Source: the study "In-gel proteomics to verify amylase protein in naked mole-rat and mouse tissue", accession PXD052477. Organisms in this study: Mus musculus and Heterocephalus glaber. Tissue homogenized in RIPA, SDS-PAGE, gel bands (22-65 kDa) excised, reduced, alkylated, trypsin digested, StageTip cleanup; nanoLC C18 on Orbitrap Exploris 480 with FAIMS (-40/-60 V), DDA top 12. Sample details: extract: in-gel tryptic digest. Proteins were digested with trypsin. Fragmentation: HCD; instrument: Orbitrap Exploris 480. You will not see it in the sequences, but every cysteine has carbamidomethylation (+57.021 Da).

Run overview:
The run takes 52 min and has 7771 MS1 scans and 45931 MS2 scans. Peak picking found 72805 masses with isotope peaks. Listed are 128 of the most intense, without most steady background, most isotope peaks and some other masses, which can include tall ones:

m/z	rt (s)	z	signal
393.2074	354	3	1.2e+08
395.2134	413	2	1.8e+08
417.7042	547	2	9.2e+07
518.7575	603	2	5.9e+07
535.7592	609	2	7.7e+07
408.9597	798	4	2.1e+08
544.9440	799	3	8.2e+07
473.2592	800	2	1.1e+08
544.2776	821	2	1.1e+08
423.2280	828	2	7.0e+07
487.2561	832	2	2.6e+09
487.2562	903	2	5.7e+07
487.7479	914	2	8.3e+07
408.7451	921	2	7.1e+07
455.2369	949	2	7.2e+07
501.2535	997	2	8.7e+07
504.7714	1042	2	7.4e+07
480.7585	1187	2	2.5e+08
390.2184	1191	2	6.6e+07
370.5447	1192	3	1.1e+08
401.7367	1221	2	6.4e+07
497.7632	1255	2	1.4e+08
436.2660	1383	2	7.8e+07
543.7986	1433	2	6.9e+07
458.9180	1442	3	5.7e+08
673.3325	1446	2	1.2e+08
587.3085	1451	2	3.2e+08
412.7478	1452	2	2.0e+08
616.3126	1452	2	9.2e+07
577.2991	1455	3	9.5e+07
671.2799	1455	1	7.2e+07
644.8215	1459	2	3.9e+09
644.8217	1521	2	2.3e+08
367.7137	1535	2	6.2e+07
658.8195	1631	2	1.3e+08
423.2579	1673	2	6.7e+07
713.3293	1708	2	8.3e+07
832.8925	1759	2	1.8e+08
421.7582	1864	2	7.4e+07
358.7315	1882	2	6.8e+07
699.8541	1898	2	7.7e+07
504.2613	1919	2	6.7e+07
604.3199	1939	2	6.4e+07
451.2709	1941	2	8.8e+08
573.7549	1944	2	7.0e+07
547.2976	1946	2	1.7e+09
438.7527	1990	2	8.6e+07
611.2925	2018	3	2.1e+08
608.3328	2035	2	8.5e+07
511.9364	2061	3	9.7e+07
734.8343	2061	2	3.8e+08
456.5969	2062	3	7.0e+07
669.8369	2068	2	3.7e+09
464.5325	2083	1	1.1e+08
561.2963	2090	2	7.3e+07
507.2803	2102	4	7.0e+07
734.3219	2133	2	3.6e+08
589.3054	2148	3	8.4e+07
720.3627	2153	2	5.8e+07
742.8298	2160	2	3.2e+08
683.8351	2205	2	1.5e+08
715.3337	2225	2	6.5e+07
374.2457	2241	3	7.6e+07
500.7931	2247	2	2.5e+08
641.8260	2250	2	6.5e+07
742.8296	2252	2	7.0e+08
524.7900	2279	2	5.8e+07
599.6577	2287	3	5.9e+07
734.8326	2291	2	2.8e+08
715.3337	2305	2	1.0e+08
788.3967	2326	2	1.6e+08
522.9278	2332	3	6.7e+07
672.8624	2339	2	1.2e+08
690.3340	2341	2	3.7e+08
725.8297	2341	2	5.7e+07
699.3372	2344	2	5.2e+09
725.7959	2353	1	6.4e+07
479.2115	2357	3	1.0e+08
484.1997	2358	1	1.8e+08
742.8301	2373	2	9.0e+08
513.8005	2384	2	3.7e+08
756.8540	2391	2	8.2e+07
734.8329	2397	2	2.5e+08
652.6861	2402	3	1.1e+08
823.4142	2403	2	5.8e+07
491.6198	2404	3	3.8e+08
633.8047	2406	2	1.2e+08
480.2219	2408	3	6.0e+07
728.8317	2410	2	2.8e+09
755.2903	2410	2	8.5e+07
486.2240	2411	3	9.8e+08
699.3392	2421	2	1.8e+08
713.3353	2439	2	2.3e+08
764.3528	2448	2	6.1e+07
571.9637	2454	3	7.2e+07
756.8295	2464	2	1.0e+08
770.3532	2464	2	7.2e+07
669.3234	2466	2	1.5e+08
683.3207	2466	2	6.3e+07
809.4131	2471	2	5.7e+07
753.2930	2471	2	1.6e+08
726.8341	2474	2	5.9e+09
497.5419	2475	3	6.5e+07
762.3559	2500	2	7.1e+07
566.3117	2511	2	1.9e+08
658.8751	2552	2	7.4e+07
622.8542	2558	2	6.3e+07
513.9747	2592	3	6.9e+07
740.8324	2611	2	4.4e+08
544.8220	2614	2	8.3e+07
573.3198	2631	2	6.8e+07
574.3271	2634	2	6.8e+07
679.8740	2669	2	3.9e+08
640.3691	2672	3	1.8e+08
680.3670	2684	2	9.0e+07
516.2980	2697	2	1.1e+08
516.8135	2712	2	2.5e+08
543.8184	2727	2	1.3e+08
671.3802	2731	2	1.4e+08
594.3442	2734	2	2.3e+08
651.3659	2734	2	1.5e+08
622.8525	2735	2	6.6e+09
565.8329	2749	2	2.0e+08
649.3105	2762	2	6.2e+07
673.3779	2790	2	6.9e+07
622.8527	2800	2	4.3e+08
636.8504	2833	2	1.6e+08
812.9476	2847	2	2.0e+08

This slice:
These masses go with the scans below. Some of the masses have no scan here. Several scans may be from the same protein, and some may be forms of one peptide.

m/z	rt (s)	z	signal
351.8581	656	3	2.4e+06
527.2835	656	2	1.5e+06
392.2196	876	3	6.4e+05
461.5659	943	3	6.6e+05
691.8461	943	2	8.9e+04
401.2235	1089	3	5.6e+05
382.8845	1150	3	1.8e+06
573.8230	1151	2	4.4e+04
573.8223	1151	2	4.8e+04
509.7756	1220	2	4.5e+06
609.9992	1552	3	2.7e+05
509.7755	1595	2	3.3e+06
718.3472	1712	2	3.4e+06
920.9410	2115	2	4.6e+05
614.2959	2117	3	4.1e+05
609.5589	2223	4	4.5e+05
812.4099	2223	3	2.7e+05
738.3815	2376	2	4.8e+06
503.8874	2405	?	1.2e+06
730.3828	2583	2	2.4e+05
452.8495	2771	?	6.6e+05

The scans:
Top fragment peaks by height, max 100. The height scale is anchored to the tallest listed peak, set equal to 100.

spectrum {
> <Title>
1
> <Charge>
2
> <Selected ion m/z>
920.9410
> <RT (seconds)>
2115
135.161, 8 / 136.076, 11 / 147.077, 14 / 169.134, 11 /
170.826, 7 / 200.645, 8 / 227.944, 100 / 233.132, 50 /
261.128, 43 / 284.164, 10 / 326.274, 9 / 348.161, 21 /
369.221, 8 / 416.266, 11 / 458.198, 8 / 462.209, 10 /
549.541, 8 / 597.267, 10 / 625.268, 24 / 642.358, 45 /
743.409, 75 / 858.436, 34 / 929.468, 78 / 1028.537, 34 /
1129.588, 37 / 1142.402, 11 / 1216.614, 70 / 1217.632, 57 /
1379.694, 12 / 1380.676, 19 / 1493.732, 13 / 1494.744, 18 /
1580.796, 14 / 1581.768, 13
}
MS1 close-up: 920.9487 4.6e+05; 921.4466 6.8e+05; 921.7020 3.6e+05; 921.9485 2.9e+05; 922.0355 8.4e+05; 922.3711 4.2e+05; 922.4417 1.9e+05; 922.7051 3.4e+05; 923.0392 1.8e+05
Annotation:
mz,ion
416.27,y3
642.36,y5
743.41,y6
858.44,y7
929.47,y8
1028.54,y9
1129.59,y10
1216.61,y11
1379.69,y12
1493.73,y13
261.13,b2
348.16,b3
462.21,b4
625.27,b5
284.16,b3-CH4SO
233.13,a2
136.08,Y immonium
1494.74,y13 isotope
Ranked matches:
  M(+15.99)LSNYSTVADTPEIQR - 0.99
Source protein: Nebulette isoform X2 (Nebl, A0AAX6REK6, Heterocephalus glaber)

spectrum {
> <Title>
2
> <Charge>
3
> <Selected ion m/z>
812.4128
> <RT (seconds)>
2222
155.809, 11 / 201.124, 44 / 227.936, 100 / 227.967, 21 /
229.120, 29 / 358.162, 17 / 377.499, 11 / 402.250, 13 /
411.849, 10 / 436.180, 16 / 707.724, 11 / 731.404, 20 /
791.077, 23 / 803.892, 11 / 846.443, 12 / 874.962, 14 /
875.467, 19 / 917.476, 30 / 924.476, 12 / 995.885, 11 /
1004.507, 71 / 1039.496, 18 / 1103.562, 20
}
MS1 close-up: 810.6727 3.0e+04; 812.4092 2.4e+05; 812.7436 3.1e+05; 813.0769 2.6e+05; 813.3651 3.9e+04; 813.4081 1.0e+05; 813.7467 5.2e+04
Annotation:
mz,ion
402.25,y3
731.40,y6
846.44,y7
917.48,y8
1004.51,y9
1103.56,y10
874.96,y16²⁺
924.48,y17²⁺
229.12,b2
358.16,b3
201.12,a2
791.08,precursor-CH4SO³⁺
875.47,y16²⁺ isotope
Ranked matches:
  DLETEVKGKGM(+15.99)QVSADTLDVQR - 0.90
Source protein: Nebulette isoform X2 (Nebl, A0AAX6REK6, Heterocephalus glaber)

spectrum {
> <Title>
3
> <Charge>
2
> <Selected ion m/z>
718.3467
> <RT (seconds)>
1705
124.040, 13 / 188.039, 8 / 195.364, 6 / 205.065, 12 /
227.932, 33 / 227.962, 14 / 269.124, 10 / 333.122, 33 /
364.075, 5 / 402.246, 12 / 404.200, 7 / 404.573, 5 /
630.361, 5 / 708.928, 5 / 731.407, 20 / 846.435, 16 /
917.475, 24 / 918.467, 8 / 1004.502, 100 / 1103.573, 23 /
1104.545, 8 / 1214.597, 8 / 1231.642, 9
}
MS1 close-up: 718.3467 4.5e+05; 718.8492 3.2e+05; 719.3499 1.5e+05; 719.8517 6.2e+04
Against scan 2, the neutral mass is about 999.54 Da lighter. Shared peaks include that scan's y3, y6, y7, y8, y9 and y10.
Annotation:
mz,ion
402.25,y3
630.36,y5
731.41,y6
846.44,y7
917.48,y8
1004.50,y9
1103.57,y10
1231.64,y11
205.07,b2
333.12,b3
1214.60,y11-NH3
269.12,b3-CH4SO
Ranked matches:
  GM(+15.99)QVSADTLDVQR - 0.99
Source protein: Nebulette isoform X2 (Nebl, A0AAX6REK6, Heterocephalus glaber)

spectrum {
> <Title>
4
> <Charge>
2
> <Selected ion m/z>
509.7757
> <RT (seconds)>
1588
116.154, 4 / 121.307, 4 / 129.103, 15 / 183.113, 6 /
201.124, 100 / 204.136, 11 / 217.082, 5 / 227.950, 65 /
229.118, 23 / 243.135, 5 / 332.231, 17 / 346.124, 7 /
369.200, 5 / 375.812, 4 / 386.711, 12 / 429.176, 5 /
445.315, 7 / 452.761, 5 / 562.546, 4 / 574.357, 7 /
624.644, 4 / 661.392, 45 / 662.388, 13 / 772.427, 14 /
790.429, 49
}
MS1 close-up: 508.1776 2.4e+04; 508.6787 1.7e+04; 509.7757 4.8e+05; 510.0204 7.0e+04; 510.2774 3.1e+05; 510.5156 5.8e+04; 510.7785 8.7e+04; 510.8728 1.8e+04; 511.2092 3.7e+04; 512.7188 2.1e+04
Annotation:
mz,ion
204.14,y2
332.23,y3
445.32,y4
574.36,y5
661.39,y6
790.43,y7
229.12,b2
129.10,y1-H2O
772.43,y7-H2O
386.71,y7-H2O²⁺
201.12,a2
217.08,internal-ES
243.14,internal-LE
346.12,internal-ESE
Ranked matches:
  DLESEIKGK - 0.98
Source protein: Nebulette isoform X2 (Nebl, A0AAX6REK6, Heterocephalus glaber)

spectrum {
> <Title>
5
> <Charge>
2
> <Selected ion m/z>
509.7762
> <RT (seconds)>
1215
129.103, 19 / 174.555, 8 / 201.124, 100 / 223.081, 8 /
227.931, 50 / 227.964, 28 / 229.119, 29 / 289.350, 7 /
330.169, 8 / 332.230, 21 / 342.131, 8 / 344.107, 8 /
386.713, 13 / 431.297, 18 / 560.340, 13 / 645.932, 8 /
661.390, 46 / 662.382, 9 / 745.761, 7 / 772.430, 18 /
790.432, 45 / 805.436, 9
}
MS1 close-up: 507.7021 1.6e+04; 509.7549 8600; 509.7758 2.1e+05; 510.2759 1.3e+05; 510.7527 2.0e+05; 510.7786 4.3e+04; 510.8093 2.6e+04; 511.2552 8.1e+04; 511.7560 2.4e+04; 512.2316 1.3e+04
Annotation:
mz,ion
332.23,y3
431.30,y4
560.34,y5
661.39,y6
790.43,y7
229.12,b2
129.10,y1-H2O
386.71,y7-H2O²⁺
201.12,a2
330.17,a3
Ranked matches:
  DLETEVKGK - 0.95
Source protein: Nebulette isoform X2 (Nebl, A0AAX6REK6, Heterocephalus glaber)

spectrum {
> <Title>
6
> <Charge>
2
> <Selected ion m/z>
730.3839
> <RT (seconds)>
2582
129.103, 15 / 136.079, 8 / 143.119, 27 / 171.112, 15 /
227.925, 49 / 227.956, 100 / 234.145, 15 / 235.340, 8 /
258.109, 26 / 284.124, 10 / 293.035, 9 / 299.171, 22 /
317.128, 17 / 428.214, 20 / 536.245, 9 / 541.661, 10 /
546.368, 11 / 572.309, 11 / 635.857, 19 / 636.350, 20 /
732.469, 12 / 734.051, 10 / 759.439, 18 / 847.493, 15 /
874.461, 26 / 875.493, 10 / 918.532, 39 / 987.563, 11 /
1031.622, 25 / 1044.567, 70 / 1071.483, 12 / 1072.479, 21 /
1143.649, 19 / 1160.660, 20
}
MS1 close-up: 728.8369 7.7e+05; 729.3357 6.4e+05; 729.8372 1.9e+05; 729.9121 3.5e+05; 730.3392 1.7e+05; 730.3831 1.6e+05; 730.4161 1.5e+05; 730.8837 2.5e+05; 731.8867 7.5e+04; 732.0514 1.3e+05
Annotation:
mz,ion
759.44,y6
874.46,y7
1044.57,y9
1143.65,y10
636.35,y11²⁺
317.13,b3
Ranked matches:
  GMQVGIDTLEIQR - 0.99
Source protein: Nebulette isoform X2 (Nebl, A0AAX6REK6, Heterocephalus glaber)

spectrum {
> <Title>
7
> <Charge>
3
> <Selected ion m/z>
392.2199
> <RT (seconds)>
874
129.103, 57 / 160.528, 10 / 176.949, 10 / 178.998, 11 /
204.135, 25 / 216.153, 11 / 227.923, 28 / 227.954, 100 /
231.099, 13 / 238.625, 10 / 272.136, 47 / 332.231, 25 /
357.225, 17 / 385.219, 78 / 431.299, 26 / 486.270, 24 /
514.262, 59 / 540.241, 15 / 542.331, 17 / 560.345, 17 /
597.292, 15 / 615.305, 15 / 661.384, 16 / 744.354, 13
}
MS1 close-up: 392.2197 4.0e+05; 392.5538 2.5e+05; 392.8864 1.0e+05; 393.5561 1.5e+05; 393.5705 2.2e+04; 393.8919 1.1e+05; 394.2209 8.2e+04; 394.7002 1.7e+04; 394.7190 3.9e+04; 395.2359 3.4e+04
Relative to scan 5, this peptide measures about 156.10 Da heavier. The peaks in common include that scan's y3, y4, y5 and y6. Moved by the same mass: that scan's b2 to 385.22 (b3 here).
Annotation:
mz,ion
204.14,y2
332.23,y3
431.30,y4
216.15,y4²⁺
560.35,y5
661.38,y6
272.14,b2
385.22,b3
514.26,b4
615.31,b5
744.35,b6
486.27,b8²⁺
129.10,y1-H2O
542.33,y5-H2O
597.29,b5-H2O
357.23,a3
231.10,internal-ET
Ranked matches:
  RDLETEVKGK - 0.99
Source protein: Nebulette isoform X2 (Nebl, A0AAX6REK6, Heterocephalus glaber)

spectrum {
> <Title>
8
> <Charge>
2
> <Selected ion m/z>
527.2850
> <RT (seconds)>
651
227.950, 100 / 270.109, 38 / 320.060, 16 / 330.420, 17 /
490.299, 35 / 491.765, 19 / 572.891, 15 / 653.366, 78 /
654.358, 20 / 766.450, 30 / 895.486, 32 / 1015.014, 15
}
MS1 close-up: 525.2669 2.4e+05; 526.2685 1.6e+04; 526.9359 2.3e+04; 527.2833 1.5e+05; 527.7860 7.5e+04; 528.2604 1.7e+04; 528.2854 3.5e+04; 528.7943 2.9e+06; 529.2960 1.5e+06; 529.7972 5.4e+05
Annotation:
mz,ion
490.30,y4
653.37,y5
766.45,y6
895.49,y7
491.77,y8²⁺
270.11,b3-H2O
Ranked matches:
  ASEIYSQKK - 0.99
Source protein: Nebulette isoform X2 (Nebl, A0AAX6REK6, Heterocephalus glaber)

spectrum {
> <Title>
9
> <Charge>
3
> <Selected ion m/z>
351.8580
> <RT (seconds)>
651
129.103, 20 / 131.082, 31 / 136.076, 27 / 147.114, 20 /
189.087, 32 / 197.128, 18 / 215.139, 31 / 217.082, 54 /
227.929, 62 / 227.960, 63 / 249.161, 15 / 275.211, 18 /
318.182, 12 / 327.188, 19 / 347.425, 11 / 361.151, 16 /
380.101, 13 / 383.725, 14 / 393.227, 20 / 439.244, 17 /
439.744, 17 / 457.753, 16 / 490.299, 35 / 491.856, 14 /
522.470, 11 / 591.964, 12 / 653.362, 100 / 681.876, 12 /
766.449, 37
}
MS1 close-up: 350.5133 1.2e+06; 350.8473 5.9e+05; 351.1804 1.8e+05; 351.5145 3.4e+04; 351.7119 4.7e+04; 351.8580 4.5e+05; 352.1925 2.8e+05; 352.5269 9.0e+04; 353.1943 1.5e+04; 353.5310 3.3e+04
The same neutral mass as scan 8, at another charge and at about the same time. Shared peaks include scan 8's y4, y5 and y6.
Annotation:
mz,ion
147.11,y1
275.21,y2
490.30,y4
653.36,y5
327.19,y5²⁺
766.45,y6
383.73,y6²⁺
129.10,y1-H2O
318.18,y5-H2O²⁺
439.24,y7-H2O²⁺
131.08,a2
189.09,internal-SE-CO
217.08,internal-SE
136.08,Y immonium
439.74,y7-H2O²⁺ isotope
Ranked matches:
  ASEIYSQKK - 0.99
Source protein: Nebulette isoform X2 (Nebl, A0AAX6REK6, Heterocephalus glaber)

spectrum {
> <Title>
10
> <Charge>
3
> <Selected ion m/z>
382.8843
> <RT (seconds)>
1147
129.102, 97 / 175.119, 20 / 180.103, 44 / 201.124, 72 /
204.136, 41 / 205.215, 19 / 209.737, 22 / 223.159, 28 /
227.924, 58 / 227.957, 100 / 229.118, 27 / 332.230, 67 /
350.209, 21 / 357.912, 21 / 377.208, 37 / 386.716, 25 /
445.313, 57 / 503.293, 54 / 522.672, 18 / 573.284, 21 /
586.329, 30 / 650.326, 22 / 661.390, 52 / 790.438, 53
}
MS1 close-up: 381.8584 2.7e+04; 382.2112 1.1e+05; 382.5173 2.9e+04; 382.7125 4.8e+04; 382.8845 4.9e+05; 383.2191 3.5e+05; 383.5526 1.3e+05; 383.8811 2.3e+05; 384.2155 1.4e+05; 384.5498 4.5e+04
Compared with scan 4, the neutral mass is about 128.09 Da heavier. Shared peaks include that scan's y2, y3, y4, y6 and y7.
Annotation:
mz,ion
204.14,y2
332.23,y3
445.31,y4
223.16,y4²⁺
661.39,y6
790.44,y7
573.28,b5
129.10,y1-H2O
386.72,y7-H2O²⁺
377.21,precursor-NH3³⁺
Ranked matches:
  KDLESEIKGK - 0.99
Source protein: Nebulette isoform X2 (Nebl, A0AAX6REK6, Heterocephalus glaber)

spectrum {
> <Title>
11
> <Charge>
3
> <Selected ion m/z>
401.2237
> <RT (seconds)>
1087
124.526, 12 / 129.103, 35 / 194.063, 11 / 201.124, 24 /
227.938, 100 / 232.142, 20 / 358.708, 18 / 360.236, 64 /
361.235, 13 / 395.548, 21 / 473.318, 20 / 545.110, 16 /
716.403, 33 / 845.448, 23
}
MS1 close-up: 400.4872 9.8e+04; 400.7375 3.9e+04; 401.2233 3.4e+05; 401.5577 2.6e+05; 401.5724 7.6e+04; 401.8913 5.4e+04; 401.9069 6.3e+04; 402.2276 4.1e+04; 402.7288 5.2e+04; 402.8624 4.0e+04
Annotation:
mz,ion
232.14,y2
360.24,y3
473.32,y4
716.40,y6
358.71,y6²⁺
845.45,y7
395.55,precursor-NH3³⁺
Ranked matches:
  KDLENEIKGR - 0.99
Source protein: Nebulette isoform X2 (Nebl, A0AAX6REK6, Heterocephalus glaber)

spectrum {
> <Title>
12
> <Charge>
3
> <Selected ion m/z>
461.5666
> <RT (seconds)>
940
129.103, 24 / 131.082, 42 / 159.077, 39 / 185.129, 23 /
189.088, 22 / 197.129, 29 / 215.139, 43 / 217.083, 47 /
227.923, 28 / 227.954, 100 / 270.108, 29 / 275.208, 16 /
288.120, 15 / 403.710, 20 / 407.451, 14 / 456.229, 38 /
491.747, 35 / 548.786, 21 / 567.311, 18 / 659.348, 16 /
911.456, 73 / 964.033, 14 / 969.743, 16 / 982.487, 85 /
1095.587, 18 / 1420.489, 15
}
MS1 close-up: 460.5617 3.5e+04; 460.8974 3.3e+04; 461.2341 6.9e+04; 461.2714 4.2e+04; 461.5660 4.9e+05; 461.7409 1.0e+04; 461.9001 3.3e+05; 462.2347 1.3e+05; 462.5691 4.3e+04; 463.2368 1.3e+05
Annotation:
mz,ion
275.21,y2
567.31,y4
911.46,y7
456.23,y7²⁺
982.49,y8
491.75,y8²⁺
159.08,b2
288.12,b3
129.10,y1-H2O
403.71,y6-H2O²⁺
270.11,b3-H2O
131.08,a2
185.13,internal-IA
189.09,internal-SE-CO
217.08,internal-SE
Ranked matches:
  ASEIASEQEYKK - 0.99
Source protein: Nebulette isoform X2 (Nebl, A0AAX6REK6, Heterocephalus glaber)

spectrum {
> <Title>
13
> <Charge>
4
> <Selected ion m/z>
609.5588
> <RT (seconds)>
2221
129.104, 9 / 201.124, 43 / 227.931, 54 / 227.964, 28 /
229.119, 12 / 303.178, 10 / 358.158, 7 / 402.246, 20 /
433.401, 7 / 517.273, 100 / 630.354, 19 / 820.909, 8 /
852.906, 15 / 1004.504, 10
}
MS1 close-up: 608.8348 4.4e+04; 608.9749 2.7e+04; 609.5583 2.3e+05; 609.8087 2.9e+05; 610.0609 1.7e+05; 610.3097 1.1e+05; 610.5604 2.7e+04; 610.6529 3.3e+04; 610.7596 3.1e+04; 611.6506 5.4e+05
Same neutral mass as scan 2, in a different charge state and at about the same time. Shared peaks include scan 2's b2, b3, y3 and y9.
Annotation:
mz,ion
303.18,y2
402.25,y3
517.27,y4
630.35,y5
1004.50,y9
229.12,b2
358.16,b3
852.91,b16²⁺
201.12,a2
Ranked matches:
  DLETEVKGKGM(+15.99)QVSADTLDVQR - 0.90
Source protein: Nebulette isoform X2 (Nebl, A0AAX6REK6, Heterocephalus glaber)

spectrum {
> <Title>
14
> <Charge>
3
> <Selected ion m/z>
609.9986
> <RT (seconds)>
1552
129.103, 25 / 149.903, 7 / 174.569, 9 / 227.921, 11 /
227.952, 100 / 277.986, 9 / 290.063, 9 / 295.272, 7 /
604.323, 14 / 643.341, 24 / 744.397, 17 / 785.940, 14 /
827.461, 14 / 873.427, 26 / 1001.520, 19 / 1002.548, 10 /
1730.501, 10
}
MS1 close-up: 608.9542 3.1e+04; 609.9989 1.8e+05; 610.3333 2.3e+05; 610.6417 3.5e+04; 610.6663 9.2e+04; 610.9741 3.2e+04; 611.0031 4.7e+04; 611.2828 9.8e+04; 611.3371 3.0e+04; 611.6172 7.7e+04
Annotation:
mz,ion
744.40,y6
873.43,y7
1001.52,y8
785.94,y15²⁺
643.34,b7
827.46,b9
604.32,precursor-NH3³⁺
Ranked matches:
  KEVGAGTAIKETPEIER - 0.90
Source protein: Nebulette isoform X2 (Nebl, A0AAX6REK6, Heterocephalus glaber)

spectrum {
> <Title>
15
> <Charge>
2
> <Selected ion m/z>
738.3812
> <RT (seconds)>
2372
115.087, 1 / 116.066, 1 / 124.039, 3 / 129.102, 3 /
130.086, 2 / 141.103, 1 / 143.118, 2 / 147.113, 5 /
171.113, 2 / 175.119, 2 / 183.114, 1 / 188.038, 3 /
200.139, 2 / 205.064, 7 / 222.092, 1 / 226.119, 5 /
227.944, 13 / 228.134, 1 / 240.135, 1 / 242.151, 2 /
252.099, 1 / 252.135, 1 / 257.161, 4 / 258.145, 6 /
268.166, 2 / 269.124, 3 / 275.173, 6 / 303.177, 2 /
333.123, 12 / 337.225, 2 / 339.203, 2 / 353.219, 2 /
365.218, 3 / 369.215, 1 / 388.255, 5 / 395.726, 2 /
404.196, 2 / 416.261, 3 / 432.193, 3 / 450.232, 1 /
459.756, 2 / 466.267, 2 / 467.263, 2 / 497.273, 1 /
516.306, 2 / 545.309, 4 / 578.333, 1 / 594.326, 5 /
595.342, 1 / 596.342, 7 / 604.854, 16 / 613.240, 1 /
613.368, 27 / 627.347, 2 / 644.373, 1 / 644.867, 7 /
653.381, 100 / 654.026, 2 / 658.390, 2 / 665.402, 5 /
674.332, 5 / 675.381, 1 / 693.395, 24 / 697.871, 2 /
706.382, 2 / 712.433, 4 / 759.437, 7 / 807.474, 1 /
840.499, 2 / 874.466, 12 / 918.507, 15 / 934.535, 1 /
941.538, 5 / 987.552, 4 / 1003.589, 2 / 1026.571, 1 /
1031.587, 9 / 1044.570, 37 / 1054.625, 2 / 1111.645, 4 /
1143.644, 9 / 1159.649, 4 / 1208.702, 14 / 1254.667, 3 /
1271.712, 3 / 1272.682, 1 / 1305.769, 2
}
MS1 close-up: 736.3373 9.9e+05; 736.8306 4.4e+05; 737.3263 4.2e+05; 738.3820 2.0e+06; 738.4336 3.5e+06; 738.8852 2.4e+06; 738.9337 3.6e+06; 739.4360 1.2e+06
Compared with scan 6, the neutral mass is about 15.99 Da heavier. Recurring here: that scan's y6, y7, y9 and y10. Shifted by that mass: scan 6's b3 to 333.12.
Annotation:
mz,ion
175.12,y1
303.18,y2
416.26,y3
545.31,y4
658.39,y5
759.44,y6
874.47,y7
987.55,y8
1044.57,y9
1143.64,y10
1271.71,y11
205.06,b2
333.12,b3
432.19,b4
1026.57,y9-H2O
1254.67,y11-NH3
627.35,y11-H2O²⁺
269.12,b3-CH4SO
404.20,a4
706.38,precursor-CH4SO²⁺
Ranked matches:
  GM(+15.99)QVGIDTLEIQR - 0.99
Source protein: Nebulette isoform X2 (Nebl, A0AAX6REK6, Heterocephalus glaber)

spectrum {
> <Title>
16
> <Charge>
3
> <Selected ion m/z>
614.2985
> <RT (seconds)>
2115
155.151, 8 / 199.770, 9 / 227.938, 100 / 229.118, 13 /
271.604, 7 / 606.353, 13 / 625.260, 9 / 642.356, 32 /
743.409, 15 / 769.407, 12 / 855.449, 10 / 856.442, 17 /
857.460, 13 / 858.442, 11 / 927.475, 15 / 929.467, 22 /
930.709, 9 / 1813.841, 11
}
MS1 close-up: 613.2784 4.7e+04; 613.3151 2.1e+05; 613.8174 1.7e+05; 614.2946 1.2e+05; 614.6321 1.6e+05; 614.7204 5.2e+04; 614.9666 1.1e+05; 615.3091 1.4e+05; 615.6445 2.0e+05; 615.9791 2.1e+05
Same neutral mass as scan 1, at another charge and at about the same time. Shared peaks include that scan's b5, y5, y6, y7 and y8.
Annotation:
mz,ion
642.36,y5
743.41,y6
858.44,y7
929.47,y8
625.26,b5
Ranked matches:
  M(+15.99)LSNYSTVADTPEIQR - 0.90
Source protein: Nebulette isoform X2 (Nebl, A0AAX6REK6, Heterocephalus glaber)

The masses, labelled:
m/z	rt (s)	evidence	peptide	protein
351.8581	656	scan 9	ASEIYSQKK	Nebl
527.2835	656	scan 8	ASEIYSQKK	Nebl
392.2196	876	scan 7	RDLETEVKGK	Nebl
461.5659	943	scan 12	ASEIASEQEYKK	Nebl
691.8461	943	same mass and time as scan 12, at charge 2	ASEIASEQEYKK	Nebl
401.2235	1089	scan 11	KDLENEIKGR	Nebl
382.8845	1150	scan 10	KDLESEIKGK	Nebl
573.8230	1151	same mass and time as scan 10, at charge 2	KDLESEIKGK	Nebl
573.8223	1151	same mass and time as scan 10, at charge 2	KDLESEIKGK	Nebl
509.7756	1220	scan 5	DLETEVKGK	Nebl
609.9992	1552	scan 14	KEVGAGTAIKETPEIER	Nebl
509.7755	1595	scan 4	DLESEIKGK	Nebl
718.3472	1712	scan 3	GM(+15.99)QVSADTLDVQR	Nebl
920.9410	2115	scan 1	M(+15.99)LSNYSTVADTPEIQR	Nebl
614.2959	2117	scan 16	M(+15.99)LSNYSTVADTPEIQR	Nebl
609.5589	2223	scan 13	DLETEVKGKGM(+15.99)QVSADTLDVQR	Nebl
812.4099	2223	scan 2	DLETEVKGKGM(+15.99)QVSADTLDVQR	Nebl
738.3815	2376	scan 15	GM(+15.99)QVGIDTLEIQR	Nebl
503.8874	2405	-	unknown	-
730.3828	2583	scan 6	GMQVGIDTLEIQR	Nebl
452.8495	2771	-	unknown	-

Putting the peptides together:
- Scans 1, 2, 3, 4, 5, 6, 7, 8, 9, 10, 11, 12, 13, 14, 15 and 16: 12 peptides of Nebulette isoform X2 (Nebl, A0AAX6REK6, Heterocephalus glaber). These scans cover residues 415-424, 441-452, 462-474, 489-511, 526-535, 552-560, 568-583 and 598-614 of its 984 residues.